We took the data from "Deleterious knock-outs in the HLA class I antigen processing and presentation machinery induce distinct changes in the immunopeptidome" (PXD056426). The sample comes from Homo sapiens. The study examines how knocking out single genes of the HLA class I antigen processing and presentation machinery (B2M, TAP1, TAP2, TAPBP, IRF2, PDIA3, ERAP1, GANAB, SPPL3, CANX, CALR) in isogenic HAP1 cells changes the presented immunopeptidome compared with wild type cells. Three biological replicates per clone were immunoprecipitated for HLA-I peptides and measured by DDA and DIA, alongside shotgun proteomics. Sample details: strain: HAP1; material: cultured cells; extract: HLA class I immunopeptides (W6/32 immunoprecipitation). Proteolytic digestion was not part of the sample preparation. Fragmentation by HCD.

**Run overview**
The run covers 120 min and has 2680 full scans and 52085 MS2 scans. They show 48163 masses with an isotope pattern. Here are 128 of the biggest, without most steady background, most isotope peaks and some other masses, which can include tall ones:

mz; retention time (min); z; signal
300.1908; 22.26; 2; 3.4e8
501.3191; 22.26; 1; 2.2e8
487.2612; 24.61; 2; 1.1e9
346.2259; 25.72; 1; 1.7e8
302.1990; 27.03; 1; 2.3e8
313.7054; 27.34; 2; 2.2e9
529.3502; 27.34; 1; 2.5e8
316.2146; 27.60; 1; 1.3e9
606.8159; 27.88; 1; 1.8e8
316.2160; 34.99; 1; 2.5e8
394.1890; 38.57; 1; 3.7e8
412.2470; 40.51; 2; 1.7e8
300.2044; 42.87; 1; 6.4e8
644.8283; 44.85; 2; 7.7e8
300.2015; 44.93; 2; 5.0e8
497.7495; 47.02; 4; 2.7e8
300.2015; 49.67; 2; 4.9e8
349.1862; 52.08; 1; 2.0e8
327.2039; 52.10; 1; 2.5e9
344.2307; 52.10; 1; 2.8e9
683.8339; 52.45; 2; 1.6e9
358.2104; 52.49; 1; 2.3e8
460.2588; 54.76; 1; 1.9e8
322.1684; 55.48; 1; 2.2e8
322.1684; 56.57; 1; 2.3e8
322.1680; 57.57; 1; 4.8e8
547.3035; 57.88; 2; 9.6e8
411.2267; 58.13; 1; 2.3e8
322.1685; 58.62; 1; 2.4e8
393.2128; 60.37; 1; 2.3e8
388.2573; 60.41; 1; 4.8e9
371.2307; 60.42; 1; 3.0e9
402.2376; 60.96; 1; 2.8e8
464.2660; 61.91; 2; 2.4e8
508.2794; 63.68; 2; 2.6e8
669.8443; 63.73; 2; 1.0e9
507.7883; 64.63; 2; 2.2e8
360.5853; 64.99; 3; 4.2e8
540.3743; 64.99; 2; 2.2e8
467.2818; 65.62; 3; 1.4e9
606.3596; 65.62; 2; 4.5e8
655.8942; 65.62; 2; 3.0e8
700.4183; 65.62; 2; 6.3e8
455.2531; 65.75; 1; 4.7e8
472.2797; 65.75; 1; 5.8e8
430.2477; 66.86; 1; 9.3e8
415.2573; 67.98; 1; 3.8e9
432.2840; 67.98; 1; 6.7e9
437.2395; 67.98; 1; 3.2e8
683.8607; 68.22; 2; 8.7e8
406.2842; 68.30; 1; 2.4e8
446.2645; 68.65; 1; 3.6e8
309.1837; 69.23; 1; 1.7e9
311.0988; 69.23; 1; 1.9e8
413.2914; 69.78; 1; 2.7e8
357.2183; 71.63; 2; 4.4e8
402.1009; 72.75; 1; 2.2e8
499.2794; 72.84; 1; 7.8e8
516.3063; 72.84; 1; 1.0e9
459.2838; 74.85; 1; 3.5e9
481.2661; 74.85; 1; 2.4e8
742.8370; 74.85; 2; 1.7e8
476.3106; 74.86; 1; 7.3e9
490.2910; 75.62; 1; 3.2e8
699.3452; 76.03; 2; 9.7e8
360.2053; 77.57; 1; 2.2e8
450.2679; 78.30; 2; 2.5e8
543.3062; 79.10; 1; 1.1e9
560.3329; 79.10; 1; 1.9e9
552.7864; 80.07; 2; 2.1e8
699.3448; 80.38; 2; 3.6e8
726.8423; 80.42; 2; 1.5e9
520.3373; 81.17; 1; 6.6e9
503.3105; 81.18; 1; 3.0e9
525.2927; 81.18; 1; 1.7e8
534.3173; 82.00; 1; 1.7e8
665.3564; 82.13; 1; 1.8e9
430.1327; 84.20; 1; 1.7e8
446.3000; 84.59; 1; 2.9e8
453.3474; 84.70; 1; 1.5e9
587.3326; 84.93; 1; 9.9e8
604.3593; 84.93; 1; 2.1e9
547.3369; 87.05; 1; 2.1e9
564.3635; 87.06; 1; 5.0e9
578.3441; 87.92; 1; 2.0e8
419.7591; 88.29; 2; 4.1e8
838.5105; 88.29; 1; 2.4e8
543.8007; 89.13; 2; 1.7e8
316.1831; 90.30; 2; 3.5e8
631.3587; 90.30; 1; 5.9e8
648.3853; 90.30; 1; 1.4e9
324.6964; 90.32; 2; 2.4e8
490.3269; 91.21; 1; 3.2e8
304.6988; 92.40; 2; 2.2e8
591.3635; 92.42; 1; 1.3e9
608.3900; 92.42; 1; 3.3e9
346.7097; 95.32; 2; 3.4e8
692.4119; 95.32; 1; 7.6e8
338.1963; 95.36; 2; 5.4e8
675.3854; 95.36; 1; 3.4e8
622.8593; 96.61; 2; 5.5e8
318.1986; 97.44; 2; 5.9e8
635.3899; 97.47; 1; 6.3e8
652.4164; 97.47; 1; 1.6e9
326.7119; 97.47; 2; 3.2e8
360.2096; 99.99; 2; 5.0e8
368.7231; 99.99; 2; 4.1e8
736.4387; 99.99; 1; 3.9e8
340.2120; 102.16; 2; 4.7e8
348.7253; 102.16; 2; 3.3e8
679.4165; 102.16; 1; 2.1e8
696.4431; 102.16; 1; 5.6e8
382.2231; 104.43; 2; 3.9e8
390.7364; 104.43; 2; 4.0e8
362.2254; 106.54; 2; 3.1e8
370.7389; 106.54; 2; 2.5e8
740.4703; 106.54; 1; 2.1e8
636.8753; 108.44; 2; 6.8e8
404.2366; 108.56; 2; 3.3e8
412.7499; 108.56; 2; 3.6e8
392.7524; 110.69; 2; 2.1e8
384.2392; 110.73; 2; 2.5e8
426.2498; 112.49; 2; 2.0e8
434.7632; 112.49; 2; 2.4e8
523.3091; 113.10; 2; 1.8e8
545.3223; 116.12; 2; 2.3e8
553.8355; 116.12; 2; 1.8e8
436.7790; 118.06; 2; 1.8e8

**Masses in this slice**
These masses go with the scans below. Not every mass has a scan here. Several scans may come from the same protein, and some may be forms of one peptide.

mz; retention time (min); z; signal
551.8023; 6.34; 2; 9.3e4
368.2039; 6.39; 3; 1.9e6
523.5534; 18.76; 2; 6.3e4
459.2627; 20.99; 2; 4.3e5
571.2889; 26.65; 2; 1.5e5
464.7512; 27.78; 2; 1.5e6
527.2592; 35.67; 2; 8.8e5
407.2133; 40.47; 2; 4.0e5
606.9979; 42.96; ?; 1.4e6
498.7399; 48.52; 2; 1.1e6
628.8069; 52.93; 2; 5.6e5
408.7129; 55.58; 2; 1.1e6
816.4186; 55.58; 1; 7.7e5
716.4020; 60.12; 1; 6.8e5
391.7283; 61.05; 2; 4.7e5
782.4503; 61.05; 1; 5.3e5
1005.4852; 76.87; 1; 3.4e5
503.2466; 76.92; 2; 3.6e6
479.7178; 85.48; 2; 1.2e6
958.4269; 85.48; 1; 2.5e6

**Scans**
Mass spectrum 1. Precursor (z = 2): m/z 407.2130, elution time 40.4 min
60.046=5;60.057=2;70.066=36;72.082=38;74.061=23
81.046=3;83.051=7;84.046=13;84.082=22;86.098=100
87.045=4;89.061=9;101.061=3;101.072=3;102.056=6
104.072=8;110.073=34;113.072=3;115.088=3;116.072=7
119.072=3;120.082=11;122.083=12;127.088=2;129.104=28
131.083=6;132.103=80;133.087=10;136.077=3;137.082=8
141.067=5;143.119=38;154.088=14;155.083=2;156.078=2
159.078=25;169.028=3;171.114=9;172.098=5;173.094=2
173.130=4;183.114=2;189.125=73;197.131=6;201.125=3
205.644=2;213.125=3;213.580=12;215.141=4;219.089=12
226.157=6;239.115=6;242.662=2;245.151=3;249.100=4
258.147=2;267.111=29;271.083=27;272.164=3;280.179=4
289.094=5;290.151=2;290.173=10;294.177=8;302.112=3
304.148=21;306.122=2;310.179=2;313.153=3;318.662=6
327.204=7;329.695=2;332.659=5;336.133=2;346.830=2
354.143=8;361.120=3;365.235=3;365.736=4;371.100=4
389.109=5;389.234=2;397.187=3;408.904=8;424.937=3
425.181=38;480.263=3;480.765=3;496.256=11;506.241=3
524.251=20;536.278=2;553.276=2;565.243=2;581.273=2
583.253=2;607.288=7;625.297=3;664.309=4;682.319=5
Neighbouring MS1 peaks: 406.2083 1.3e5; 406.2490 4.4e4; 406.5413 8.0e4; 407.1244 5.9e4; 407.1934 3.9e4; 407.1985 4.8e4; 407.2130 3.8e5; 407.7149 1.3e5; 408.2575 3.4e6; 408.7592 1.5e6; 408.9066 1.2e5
Leading candidate: HESAVTGL (prob. 0.99)
Source protein: Pre-mRNA-processing factor 19 (PRPF19, Q9UMS4)
Peak assignments:
- imm. S, 60.046
- imm. V, 72.082
- imm. T, 74.061
- imm. E-H2O, 84.046
- imm. L/I, 86.098
- imm. E, 102.056
- imm. H, 110.073
- int. SA-CO, 131.083
- y1, 132.103
- int. SA-H2O, 141.067
- int. SA, 159.078
- y2-H2O, 171.114
- int. VT-CO, 173.130
- int. VT-H2O, 183.114
- y2, 189.125
- int. VT, 201.125
- a2, 239.115
- b2-H2O, 249.100
- int. SAV, 258.147
- b2, 267.111
- y3-H2O, 272.164
- y3, 290.173
- b6-H2O²⁺, 304.148
- b6²⁺, 313.153
- b7-H2O²⁺, 332.659
- b3-H2O, 336.133
- b3, 354.143
- a4, 397.187
- b4, 425.181
- a5, 496.256
- b5-H2O, 506.241
- b5, 524.251
- b6-H2O, 607.288
- b6, 625.297
- b7-H2O, 664.309
- b7, 682.319

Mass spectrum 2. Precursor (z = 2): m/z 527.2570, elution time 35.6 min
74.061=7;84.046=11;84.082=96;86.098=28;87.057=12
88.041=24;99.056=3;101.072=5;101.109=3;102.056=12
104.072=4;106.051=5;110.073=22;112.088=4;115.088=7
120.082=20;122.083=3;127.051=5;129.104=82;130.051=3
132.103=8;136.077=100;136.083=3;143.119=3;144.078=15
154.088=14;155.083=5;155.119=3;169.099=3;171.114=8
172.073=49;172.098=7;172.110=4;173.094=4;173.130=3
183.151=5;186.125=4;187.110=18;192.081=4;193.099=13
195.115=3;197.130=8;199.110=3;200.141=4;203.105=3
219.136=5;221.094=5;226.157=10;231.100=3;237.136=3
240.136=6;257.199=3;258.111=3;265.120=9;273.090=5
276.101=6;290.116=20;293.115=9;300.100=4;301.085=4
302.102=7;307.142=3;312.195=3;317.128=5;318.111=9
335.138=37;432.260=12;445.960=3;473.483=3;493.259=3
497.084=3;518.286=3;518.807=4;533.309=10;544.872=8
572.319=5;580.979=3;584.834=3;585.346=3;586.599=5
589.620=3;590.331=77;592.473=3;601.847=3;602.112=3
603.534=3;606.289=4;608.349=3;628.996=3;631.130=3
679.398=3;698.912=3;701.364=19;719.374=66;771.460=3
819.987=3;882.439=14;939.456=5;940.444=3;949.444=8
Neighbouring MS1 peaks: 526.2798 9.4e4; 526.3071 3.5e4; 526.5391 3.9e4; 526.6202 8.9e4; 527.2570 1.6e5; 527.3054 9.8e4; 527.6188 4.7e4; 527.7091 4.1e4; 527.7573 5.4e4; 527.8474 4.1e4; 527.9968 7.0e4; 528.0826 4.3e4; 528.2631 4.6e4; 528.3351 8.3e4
Leading candidate: NGYEGTGRSL (prob. 0.99)
Source protein: RNA cytidine acetyltransferase (NAT10, Q9H0A0)
Peak assignments:
- imm. T, 74.061
- imm. E-H2O, 84.046
- imm. L/I, 86.098
- a1, 87.057
- imm. E, 102.056
- imm. R-NH3, 112.088
- y1, 132.103
- imm. Y, 136.077
- a2, 144.078
- b2, 172.073
- int. GY-CO, 193.099
- y2, 219.136
- int. GY, 221.094
- int. YE-CO, 265.120
- int. YE, 293.115
- a3, 307.142
- b3-H2O, 317.128
- b3-NH3, 318.111
- b3, 335.138
- y4, 432.260
- y5, 533.309
- y6-H2O, 572.319
- y6, 590.331
- y7-H2O, 701.364
- y7, 719.374
- y8, 882.439
- y9, 939.456
- y9 isotope, 940.444

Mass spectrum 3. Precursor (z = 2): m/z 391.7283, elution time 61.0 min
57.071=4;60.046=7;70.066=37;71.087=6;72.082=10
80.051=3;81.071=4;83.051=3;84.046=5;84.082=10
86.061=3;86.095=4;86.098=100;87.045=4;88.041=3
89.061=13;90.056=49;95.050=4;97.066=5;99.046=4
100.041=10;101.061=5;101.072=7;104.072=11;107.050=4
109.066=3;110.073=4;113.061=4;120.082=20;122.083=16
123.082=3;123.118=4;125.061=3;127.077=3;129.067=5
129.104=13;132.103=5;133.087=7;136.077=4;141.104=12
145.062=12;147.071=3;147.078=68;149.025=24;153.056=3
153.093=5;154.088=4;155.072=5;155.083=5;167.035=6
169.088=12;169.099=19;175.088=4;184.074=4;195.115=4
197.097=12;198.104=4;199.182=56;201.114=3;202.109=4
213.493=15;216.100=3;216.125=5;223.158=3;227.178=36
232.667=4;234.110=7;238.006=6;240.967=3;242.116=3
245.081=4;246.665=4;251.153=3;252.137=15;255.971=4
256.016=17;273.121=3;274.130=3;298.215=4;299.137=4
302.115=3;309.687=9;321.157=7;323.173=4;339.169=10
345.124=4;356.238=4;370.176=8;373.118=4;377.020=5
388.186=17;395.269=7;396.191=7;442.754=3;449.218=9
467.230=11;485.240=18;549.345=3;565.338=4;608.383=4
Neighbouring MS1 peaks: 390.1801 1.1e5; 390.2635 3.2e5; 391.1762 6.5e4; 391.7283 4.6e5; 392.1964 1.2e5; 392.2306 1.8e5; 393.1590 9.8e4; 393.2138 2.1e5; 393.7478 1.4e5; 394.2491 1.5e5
Leading candidate: LLAPPGSGA (prob. 0.99)
Source protein: Arylsulfatase B (ARSB, P15848)
Peak assignments:
- imm. S, 60.046
- imm. P, 70.066
- imm. L/I, 86.098
- y1, 90.056
- y2-H2O, 129.067
- int. AP-CO, 141.104
- int. GS, 145.062
- y2, 147.078
- int. PG, 155.083
- int. AP, 169.099
- int. PP, 195.115
- a2, 199.182
- y3-H2O, 216.100
- b2, 227.178
- y3, 234.110
- int. PGS, 242.116
- int. PPG, 252.137
- y4-H2O, 273.121
- b3, 298.215
- int. PGSG, 299.137
- int. APPG, 323.173
- int. PPGS, 339.169
- y5-H2O, 370.176
- y5, 388.186
- b4, 395.269
- int. PPGSG, 396.191
- y6-H2O, 467.230
- y6, 485.240
- b6, 549.345

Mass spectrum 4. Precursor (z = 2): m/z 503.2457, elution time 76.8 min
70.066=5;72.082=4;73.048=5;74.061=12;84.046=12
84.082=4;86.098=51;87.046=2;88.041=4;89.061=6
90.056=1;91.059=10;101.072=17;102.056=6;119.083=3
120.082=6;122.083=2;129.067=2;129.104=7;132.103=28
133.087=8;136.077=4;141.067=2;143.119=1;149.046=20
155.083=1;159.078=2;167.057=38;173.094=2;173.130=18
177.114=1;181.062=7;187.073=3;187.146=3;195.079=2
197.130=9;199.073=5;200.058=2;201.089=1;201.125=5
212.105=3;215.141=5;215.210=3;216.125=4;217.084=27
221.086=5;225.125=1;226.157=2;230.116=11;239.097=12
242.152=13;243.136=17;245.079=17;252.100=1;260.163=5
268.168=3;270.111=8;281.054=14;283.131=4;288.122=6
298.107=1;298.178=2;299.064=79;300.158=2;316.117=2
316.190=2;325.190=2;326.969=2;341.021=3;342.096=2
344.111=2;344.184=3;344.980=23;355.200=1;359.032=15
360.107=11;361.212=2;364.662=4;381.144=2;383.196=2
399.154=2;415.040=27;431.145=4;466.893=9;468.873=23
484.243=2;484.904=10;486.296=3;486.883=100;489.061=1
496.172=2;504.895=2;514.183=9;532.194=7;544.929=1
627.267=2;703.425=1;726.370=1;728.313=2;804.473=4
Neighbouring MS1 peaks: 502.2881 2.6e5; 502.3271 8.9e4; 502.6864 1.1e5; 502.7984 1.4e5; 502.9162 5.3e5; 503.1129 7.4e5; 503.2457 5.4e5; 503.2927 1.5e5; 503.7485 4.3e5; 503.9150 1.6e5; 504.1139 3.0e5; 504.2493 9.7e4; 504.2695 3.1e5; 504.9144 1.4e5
Leading candidate: DEDATLTQL (prob. 0.99)
Source protein: Coatomer subunit epsilon (COPE, O14579)
Peak assignments:
- imm. T, 74.061
- imm. E-H2O, 84.046
- imm. L/I, 86.098
- a1, 88.041
- imm. Q, 101.072
- imm. E, 102.056
- y1, 132.103
- a2, 217.084
- y2-H2O, 242.152
- y2-NH3, 243.136
- b2, 245.079
- y2, 260.163
- int. DAT-H2O, 270.111
- int. DAT, 288.122
- int. EDA-H2O, 298.107
- int. TLT-H2O, 298.178
- int. EDA, 316.117
- int. TLT, 316.190
- b3-H2O, 342.096
- y3-NH3, 344.184
- b3, 360.107
- y3, 361.212
- b4, 431.145
- b5-H2O, 514.183
- b5, 532.194
- b6-H2O, 627.267
- b7-H2O, 728.313

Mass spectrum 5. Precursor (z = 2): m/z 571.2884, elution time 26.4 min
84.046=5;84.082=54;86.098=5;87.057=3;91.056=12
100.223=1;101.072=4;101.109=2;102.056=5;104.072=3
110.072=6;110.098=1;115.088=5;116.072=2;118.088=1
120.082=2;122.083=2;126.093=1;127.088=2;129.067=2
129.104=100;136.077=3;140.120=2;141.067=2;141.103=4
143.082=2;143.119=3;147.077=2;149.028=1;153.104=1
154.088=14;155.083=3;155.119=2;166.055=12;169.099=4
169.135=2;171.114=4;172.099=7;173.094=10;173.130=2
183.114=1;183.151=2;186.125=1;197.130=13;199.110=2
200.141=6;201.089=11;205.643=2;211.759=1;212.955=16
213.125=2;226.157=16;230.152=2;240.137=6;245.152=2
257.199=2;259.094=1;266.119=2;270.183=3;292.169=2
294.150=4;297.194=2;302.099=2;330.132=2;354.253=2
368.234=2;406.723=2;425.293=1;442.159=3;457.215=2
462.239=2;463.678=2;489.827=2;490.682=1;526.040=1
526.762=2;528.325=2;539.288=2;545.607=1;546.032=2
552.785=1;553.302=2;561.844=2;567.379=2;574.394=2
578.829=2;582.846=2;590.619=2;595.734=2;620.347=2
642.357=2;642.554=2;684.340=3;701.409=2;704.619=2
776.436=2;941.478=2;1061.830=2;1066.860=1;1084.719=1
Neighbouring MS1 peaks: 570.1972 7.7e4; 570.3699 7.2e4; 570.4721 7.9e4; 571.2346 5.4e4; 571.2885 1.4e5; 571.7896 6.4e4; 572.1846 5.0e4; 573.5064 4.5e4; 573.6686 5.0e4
Leading candidate: AEEKLNYKM[Oxidation] (prob. 0.90)
Source protein: Stathmin-3 (STMN3, Q9NZ72)
Peak assignments:
- imm. E-H2O, 84.046
- imm. K-NH3, 84.082
- imm. L/I, 86.098
- imm. N, 87.057
- imm. K, 101.109
- imm. E, 102.056
- imm. Y, 136.077
- y1, 166.055
- a2, 173.094
- b2, 201.089
- y2-CH4SO, 230.152
- y2, 294.150
- b3, 330.132
- y6²⁺, 406.723
- y3, 457.215
- y7-H2O²⁺, 462.239
- y8-H2O²⁺, 526.762
- precursor-CH4SO²⁺, 539.288
- b5-H2O, 553.302
- y5-CH4SO, 620.347
- y5, 684.340
- y7, 941.478

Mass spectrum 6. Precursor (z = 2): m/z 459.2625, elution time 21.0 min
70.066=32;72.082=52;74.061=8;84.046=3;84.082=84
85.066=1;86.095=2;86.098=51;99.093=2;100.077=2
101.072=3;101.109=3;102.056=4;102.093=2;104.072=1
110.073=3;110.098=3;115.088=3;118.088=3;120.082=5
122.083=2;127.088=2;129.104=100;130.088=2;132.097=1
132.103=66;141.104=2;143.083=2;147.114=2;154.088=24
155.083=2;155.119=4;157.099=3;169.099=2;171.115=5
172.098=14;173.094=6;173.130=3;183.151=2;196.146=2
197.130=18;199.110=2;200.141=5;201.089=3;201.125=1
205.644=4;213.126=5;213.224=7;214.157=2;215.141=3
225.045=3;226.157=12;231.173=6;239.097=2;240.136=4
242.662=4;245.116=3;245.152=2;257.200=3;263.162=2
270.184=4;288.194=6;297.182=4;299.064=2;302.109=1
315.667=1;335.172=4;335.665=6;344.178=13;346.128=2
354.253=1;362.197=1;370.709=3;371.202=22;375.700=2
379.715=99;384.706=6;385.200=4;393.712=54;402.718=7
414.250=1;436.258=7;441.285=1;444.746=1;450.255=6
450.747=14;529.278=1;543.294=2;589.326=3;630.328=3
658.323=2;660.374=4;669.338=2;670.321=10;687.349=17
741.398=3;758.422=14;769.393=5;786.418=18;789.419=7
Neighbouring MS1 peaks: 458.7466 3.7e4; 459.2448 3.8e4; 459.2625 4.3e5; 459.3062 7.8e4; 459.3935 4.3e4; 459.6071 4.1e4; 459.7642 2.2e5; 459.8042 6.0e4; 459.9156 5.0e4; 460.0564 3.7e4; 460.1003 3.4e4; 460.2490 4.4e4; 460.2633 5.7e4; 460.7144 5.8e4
Leading candidate: KERESGVL (prob. 0.99)
Source protein: Non-structural maintenance of chromosomes element 1 homolog (NSMCE1, Q8WV22)
Peak assignments:
- imm. V, 72.082
- imm. E-H2O, 84.046
- imm. K-NH3, 84.082
- imm. L/I, 86.098
- a1, 101.109
- imm. E, 102.056
- y1, 132.103
- y2, 231.173
- b2-H2O, 240.136
- y3-H2O, 270.184
- y3, 288.194
- b5²⁺, 315.667
- b6-H2O²⁺, 335.172
- b6-NH3²⁺, 335.665
- b6²⁺, 344.178
- b7-H2O²⁺, 384.706
- b7-NH3²⁺, 385.200
- b7²⁺, 393.712
- b3, 414.250
- precursor-H2O²⁺, 450.255
- precursor-NH3²⁺, 450.747
- b4, 543.294
- b5, 630.328
- y6, 660.374
- b6-H2O, 669.338
- b6-NH3, 670.321
- b6, 687.349
- a7, 758.422
- b7-NH3, 769.393
- b7, 786.418
- y7, 789.419

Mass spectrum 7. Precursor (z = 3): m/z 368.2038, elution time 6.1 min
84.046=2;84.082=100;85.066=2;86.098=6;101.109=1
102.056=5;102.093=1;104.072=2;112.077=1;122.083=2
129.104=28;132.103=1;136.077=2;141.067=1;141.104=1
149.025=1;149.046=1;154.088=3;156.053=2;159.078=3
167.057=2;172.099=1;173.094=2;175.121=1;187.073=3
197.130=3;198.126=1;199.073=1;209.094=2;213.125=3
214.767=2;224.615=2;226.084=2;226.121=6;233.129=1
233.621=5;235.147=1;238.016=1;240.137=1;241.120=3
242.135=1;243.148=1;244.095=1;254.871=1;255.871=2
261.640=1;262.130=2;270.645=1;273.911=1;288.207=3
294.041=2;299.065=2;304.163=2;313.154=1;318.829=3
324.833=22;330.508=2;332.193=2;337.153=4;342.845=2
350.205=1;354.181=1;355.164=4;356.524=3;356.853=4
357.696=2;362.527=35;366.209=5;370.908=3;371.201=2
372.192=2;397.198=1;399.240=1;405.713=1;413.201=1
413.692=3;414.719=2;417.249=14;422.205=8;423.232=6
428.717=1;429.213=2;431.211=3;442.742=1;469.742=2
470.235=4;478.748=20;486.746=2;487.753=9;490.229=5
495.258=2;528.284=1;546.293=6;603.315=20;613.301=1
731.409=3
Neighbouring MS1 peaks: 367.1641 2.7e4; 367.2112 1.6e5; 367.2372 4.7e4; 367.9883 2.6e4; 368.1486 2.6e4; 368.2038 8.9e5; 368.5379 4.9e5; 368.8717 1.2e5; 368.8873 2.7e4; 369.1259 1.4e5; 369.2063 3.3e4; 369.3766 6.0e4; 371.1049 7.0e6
Leading candidate: KENKGEERL (prob. 0.99)
Source protein: Hexokinase-2 (HK2, P52789)
Peak assignments:
- imm. E-H2O, 84.046
- imm. K-NH3, 84.082
- imm. L/I, 86.098
- a1, 101.109
- imm. E, 102.056
- y1, 132.103
- b2-H2O, 240.137
- b2-NH3, 241.120
- b4-NH3²⁺, 242.135
- b5-NH3²⁺, 270.645
- y2, 288.207
- b3-H2O, 354.181
- b3-NH3, 355.164
- y6-NH3²⁺, 357.696
- precursor-NH3³⁺, 362.527
- y6²⁺, 366.209
- b3, 372.192
- y3-H2O, 399.240
- y7-NH3²⁺, 414.719
- y3, 417.249
- y7²⁺, 423.232
- int. ENKG, 429.213
- y8-H2O²⁺, 478.748
- y8²⁺, 487.753
- y4-H2O, 528.284
- y4, 546.293
- y5, 603.315
- y6, 731.409

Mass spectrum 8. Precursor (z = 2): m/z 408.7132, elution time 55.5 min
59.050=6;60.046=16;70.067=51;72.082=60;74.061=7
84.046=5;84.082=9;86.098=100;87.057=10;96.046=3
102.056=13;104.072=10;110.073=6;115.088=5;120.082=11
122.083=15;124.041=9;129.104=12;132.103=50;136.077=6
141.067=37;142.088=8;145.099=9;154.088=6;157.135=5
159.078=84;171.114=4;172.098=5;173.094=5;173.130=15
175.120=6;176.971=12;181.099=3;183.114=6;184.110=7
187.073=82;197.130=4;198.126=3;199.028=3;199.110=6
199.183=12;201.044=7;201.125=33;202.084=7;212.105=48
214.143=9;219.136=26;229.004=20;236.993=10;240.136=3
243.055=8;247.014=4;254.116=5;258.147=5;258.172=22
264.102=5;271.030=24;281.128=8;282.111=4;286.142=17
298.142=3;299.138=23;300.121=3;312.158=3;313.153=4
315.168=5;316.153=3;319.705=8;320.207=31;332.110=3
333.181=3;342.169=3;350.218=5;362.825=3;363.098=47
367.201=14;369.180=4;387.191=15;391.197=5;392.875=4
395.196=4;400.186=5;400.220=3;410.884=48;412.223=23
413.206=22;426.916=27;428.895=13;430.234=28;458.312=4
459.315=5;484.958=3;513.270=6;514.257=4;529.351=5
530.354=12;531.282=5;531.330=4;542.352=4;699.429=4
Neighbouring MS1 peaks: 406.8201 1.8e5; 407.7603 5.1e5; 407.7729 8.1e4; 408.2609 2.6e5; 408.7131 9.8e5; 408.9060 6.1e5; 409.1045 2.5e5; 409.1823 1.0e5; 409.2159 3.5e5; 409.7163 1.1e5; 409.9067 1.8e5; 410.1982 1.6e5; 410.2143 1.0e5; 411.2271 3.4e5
Leading candidate: GEVTPNSL (prob. 0.99)
Source protein: Ankyrin repeat and KH domain-containing protein 1 (ANKHD1, Q8IWZ3)
Peak assignments:
- imm. S, 60.046
- imm. P, 70.067
- imm. V, 72.082
- imm. T, 74.061
- imm. E-H2O, 84.046
- imm. L/I, 86.098
- imm. N, 87.057
- imm. E, 102.056
- y1, 132.103
- a2, 159.078
- int. TP-CO, 171.114
- int. TP-H2O, 181.099
- int. PN-CO, 184.110
- b2, 187.073
- int. TP, 199.110
- y2-H2O, 201.125
- int. NS, 202.084
- int. PN, 212.105
- y2, 219.136
- a3, 258.147
- int. PNS-H2O, 281.128
- b3, 286.142
- int. PNS, 299.138
- int. TPN, 313.153
- y3-H2O, 315.168
- y3-NH3, 316.153
- y3, 333.181
- b4-H2O, 369.180
- b4, 387.191
- int. TPNS, 400.186
- y4-H2O, 412.223
- y4-NH3, 413.206
- y4, 430.234
- y5-H2O, 513.270
- y5-NH3, 514.257
- y5, 531.282

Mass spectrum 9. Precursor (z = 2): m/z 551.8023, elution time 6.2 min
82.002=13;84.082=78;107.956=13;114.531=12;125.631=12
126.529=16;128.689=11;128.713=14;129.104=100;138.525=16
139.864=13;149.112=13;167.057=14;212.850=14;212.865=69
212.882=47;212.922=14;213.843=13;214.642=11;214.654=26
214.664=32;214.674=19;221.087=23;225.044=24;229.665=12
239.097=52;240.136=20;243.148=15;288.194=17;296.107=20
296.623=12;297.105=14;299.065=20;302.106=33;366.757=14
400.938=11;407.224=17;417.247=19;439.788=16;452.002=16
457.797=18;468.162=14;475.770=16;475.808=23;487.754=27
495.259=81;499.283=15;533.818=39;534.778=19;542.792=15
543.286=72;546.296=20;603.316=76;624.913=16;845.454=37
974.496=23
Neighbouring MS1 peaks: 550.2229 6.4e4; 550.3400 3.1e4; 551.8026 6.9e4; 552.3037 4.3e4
The same neutral mass as scan 7, in a different charge state and at about the same time. Recurring here: scan 7's y3, y4, y5 and y8²⁺.
Leading candidate: KENKGEERL (prob. 0.99)
Source protein: Hexokinase-2 (HK2, P52789)
Peak assignments:
- imm. K-NH3, 84.082
- b2-H2O, 240.136
- y3, 417.247
- y8²⁺, 487.754
- precursor-H2O²⁺, 542.792
- precursor-NH3²⁺, 543.286
- y4, 546.296
- y5, 603.316
- y7, 845.454
- y8, 974.496

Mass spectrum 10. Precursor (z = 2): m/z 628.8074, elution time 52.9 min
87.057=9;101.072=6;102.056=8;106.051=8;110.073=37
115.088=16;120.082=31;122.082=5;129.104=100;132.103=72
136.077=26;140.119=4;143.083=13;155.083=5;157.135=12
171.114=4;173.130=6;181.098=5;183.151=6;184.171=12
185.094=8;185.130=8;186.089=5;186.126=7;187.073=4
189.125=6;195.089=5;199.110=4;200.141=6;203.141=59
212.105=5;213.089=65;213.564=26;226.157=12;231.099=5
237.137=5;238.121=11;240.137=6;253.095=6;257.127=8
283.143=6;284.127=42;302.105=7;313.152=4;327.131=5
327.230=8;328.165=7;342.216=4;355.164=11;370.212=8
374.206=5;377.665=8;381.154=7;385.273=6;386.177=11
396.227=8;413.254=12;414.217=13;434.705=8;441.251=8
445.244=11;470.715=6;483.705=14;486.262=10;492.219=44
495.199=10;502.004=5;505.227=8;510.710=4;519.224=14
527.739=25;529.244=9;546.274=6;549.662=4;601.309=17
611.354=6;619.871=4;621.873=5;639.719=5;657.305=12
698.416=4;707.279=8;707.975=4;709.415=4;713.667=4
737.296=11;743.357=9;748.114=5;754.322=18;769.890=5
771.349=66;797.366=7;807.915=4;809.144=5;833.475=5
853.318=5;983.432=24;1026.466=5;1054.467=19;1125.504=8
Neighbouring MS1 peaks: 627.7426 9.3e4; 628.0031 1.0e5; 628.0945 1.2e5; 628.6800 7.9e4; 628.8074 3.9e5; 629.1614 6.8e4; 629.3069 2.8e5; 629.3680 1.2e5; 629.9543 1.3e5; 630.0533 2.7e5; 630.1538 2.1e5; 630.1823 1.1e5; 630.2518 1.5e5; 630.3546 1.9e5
Leading candidate: YLHDQNPDAAL (prob. 0.99)
Source protein: Coatomer subunit epsilon (COPE, O14579)
Peak assignments:
- imm. N, 87.057
- imm. Q, 101.072
- imm. H, 110.073
- y1, 132.103
- imm. Y, 136.077
- y2-H2O, 185.130
- y2, 203.141
- int. PDA, 284.127
- int. NPD, 327.131
- int. PDAA, 355.164
- b6-NH3²⁺, 377.665
- int. HDQ, 381.154
- b6²⁺, 386.177
- b3, 414.217
- b7²⁺, 434.705
- b8-NH3²⁺, 483.705
- y5, 486.262
- b8²⁺, 492.219
- int. HDQN, 495.199
- b9-NH3²⁺, 519.224
- b9²⁺, 527.739
- b4, 529.244
- b5, 657.305
- a6, 743.357
- b6-NH3, 754.322
- b6, 771.349
- b8, 983.432
- a9, 1026.466
- b9, 1054.467
- b10, 1125.504

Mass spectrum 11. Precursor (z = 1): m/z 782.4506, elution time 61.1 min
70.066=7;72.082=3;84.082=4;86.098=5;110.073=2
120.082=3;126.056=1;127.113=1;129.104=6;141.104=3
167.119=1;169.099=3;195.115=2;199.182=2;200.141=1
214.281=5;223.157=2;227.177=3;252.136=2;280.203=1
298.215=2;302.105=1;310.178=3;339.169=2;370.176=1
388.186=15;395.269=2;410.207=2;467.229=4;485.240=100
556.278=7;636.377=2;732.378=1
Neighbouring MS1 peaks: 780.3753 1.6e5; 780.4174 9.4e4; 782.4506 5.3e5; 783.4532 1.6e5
Same neutral mass as scan 3, in a different charge state and at about the same time. The peaks in common include that scan's b2, b3, b4, y5 and y6.
Leading candidate: LLAPPGSGA (prob. 0.75); else LLAPPAGGS (prob. 0.25)
More than one peptide fits the precursor and some of the fragments.
Source protein: Arylsulfatase B (ARSB, P15848), if the peptide is right
Peak assignments (top candidate):
- imm. P, 70.066
- imm. L/I, 86.098
- int. AP-CO, 141.104
- int. PP-CO, 167.119
- int. AP, 169.099
- int. PP, 195.115
- a2, 199.182
- b2, 227.177
- int. PPG, 252.136
- b3, 298.215
- int. PPGS, 339.169
- y5-H2O, 370.176
- y5, 388.186
- b4, 395.269
- y6-H2O, 467.229
- y6, 485.240
- y7, 556.278
- b7, 636.377

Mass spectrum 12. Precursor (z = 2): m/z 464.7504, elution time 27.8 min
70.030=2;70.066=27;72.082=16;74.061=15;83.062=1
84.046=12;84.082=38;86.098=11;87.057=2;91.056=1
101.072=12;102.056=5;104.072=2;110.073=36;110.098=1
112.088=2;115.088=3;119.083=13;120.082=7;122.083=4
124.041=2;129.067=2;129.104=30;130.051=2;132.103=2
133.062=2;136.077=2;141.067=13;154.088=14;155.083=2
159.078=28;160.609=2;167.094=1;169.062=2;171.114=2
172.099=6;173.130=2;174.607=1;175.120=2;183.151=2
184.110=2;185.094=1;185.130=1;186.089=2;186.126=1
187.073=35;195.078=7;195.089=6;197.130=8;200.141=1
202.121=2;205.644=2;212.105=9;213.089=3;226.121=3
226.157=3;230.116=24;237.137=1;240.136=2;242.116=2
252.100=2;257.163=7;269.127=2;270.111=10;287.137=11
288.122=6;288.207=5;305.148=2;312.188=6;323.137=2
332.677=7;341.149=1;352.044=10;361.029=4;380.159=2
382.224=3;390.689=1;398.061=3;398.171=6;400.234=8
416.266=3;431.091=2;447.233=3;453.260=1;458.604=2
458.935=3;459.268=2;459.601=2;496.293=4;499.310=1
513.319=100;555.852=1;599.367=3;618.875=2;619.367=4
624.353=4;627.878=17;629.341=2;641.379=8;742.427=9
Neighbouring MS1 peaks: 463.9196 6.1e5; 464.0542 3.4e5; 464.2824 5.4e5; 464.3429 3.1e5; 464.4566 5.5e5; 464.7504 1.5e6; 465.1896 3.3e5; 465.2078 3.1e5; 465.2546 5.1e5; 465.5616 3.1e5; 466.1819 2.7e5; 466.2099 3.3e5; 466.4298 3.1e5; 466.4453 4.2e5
Leading candidate: GETQPQRL (prob. 0.99)
Source protein: Mediator of DNA damage checkpoint protein 1 (MDC1, Q14676)
Peak assignments:
- imm. P, 70.066
- imm. T, 74.061
- imm. E-H2O, 84.046
- imm. L/I, 86.098
- imm. Q, 101.072
- imm. E, 102.056
- imm. R-NH3, 112.088
- y1, 132.103
- a2, 159.078
- b2-H2O, 169.062
- b2, 187.073
- y4²⁺, 257.163
- b3-H2O, 270.111
- b3, 288.122
- y2, 288.207
- int. PQR, 382.224
- b7-NH3²⁺, 390.689
- b4-H2O, 398.171
- y3, 416.266
- y4-NH3, 496.293
- y4, 513.319
- y5-NH3, 624.353
- y5, 641.379
- y6, 742.427

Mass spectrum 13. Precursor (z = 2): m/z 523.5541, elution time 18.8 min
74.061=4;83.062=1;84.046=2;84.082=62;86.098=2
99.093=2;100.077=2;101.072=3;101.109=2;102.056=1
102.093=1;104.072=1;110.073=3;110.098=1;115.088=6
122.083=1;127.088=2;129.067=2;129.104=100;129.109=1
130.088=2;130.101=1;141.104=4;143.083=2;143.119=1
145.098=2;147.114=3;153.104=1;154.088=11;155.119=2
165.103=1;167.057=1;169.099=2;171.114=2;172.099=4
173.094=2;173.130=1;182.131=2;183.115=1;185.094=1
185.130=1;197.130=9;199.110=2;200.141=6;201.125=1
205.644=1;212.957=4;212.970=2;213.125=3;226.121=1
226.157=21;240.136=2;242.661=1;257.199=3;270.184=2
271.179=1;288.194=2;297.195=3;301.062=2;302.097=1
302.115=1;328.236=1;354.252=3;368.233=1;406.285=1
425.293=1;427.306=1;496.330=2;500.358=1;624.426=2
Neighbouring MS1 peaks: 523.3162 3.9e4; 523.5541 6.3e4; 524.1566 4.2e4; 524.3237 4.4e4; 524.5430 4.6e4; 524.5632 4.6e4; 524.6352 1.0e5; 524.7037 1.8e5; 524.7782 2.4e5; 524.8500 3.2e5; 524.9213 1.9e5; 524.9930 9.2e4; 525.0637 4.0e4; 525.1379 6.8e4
Leading candidate: unknown

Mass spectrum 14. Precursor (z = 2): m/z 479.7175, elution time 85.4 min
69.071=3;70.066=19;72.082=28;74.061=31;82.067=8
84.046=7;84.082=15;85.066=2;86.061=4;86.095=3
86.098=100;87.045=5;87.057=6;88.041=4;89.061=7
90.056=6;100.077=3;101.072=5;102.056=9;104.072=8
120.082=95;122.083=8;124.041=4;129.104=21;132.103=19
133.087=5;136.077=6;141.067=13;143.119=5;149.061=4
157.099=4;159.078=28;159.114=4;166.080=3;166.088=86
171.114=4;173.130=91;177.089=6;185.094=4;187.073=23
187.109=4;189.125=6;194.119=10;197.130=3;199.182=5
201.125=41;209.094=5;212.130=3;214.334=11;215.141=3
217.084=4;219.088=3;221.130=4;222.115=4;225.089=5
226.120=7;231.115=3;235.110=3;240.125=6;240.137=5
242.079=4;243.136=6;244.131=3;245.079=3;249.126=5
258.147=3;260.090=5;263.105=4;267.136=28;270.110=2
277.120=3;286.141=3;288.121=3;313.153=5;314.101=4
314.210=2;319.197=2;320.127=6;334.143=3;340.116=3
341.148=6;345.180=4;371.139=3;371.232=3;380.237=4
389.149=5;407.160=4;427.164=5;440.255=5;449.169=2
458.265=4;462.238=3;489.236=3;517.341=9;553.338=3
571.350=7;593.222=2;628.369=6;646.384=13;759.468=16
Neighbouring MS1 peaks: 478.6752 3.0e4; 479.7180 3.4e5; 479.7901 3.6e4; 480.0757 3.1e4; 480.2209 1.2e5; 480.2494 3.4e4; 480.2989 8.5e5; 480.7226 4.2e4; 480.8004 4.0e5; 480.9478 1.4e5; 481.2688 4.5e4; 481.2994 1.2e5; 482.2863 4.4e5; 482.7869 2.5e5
Leading candidate: GEFDGSVTF (prob. 0.99)
Source protein: Regulator of MON1-CCZ1 complex (RMC1, Q96DM3)
Peak assignments:
- imm. V, 72.082
- imm. T, 74.061
- imm. E-H2O, 84.046
- imm. D, 88.041
- imm. E, 102.056
- imm. F, 120.082
- a2, 159.078
- y1, 166.088
- b2, 187.073
- int. GSV-H2O, 226.120
- int. DGS-H2O, 242.079
- int. GSV, 244.131
- y2-H2O, 249.126
- int. DGS, 260.090
- y2, 267.136
- int. FDG, 320.127
- b3, 334.143
- int. GSVT, 345.180
- int. FDGS, 407.160
- b4, 449.169
- b6, 593.222

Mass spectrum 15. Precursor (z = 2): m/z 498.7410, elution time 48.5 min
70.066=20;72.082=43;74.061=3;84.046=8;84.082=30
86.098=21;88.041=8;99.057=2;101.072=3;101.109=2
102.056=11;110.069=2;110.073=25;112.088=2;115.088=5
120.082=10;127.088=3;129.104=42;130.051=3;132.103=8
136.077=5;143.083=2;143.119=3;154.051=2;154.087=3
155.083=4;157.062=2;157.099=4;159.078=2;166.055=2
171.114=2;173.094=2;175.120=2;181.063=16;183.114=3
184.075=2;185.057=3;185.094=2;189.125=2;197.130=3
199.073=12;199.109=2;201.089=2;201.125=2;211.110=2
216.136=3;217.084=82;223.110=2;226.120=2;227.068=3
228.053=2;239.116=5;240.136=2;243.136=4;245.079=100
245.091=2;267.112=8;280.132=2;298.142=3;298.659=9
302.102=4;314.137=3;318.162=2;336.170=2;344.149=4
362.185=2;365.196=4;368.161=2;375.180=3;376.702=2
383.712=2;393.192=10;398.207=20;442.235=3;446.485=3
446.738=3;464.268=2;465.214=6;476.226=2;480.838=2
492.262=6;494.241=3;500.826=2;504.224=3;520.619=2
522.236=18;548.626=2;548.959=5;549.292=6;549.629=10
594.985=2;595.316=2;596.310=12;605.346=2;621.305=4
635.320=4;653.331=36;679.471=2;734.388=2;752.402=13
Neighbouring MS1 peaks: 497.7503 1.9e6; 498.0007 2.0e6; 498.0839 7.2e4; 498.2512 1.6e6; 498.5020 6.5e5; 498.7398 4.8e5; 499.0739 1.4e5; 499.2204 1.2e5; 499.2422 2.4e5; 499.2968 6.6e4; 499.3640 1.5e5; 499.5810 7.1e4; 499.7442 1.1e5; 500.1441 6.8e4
Leading candidate: DEVGPTHEL (prob. 0.99)
Source protein: Ribosome biogenesis protein BMS1 homolog (BMS1, Q14692)
Peak assignments:
- imm. P, 70.066
- imm. V, 72.082
- imm. T, 74.061
- imm. E-H2O, 84.046
- imm. L/I, 86.098
- a1, 88.041
- imm. E, 102.056
- imm. H, 110.073
- int. GP-CO, 127.088
- int. VG-CO, 129.104
- y1, 132.103
- int. GP, 155.083
- int. VG, 157.099
- int. PT-CO, 171.114
- int. PT, 199.109
- a2, 217.084
- b2-H2O, 227.068
- int. TH, 239.116
- y2-H2O, 243.136
- b2, 245.079
- int. HE, 267.112
- y5²⁺, 298.659
- y6-H2O²⁺, 318.162
- int. PTH, 336.170
- b3, 344.149
- int. THE, 368.161
- y7²⁺, 376.702
- int. GPTH, 393.192
- y3, 398.207
- int. PTHE, 465.214
- y5, 596.310
- y6-H2O, 635.320
- y6, 653.331
- y7-H2O, 734.388
- y7, 752.402

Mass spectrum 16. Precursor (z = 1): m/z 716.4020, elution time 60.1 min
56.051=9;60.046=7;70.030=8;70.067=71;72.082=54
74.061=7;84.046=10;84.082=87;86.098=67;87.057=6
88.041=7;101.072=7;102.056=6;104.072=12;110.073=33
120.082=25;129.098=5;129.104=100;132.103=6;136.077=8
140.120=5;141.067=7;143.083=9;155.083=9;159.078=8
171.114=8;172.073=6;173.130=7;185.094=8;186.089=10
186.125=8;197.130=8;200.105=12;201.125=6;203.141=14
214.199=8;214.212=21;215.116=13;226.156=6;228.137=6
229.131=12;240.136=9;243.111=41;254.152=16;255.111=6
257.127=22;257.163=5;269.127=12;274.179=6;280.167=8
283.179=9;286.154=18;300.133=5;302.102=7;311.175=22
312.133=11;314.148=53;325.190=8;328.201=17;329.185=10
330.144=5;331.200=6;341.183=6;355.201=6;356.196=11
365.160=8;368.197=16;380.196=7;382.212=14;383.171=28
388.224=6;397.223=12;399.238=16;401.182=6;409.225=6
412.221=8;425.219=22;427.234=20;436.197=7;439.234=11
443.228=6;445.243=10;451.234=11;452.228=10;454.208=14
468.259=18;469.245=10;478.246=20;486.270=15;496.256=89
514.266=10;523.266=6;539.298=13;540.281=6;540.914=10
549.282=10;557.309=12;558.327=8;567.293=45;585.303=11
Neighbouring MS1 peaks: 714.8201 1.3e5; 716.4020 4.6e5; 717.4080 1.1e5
Leading candidate: GTLGGGAAL (prob. 0.95)
Source protein: Ras GTPase-activating protein 1 (RASA1, P20936)
Peak assignments:
- imm. T, 74.061
- imm. L/I, 86.098
- y1, 132.103
- b2, 159.078
- int. GGG, 172.073
- int. GGA, 186.089
- int. GAA, 200.105
- y2, 203.141
- int. LGG, 228.137
- int. GGGA, 243.111
- int. GGAA, 257.127
- y3, 274.179
- b4-H2O, 311.175
- b4, 329.185
- y4, 331.200
- b5-H2O, 368.197
- y5, 388.224
- b6-H2O, 425.219
- b6, 443.228
- y6, 445.243
- a7, 486.270
- b7-H2O, 496.256
- b7, 514.266
- a8, 557.309
- y7, 558.327
- b8-H2O, 567.293
- b8, 585.303

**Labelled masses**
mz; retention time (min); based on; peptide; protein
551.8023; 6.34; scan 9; KENKGEERL; HK2
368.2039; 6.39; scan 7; KENKGEERL; HK2
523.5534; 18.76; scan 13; not assigned; -
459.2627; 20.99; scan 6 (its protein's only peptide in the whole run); KERESGVL; NSMCE1 (rests on one peptide)
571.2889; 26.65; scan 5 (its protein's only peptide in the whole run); AEEKLNYKM[Oxidation]; STMN3 (rests on one peptide)
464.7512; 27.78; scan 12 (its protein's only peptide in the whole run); GETQPQRL; MDC1 (rests on one peptide)
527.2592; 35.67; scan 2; NGYEGTGRSL; NAT10
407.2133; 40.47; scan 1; HESAVTGL; PRPF19
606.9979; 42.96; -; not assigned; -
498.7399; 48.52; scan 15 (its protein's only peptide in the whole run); DEVGPTHEL; BMS1 (rests on one peptide)
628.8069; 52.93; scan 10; YLHDQNPDAAL; COPE
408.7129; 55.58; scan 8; GEVTPNSL; ANKHD1
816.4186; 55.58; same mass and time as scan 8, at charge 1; GEVTPNSL; ANKHD1
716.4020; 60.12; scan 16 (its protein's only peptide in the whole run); GTLGGGAAL; RASA1 (rests on one peptide)
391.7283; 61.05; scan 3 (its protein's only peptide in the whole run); LLAPPGSGA; ARSB (rests on one peptide)
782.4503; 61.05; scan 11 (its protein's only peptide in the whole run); LLAPPGSGA (uncertain); ARSB, if the peptide is right (rests on one peptide)
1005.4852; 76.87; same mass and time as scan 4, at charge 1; DEDATLTQL; COPE
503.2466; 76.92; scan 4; DEDATLTQL; COPE
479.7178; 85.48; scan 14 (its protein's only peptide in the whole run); GEFDGSVTF; RMC1 (rests on one peptide)
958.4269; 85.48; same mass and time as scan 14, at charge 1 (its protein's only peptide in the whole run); GEFDGSVTF; RMC1 (rests on one peptide)

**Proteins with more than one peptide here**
- Scans 4 and 10: 2 peptides of Coatomer subunit epsilon (COPE, O14579). These scans cover residues 127-137 and 176-184 of its 308 residues.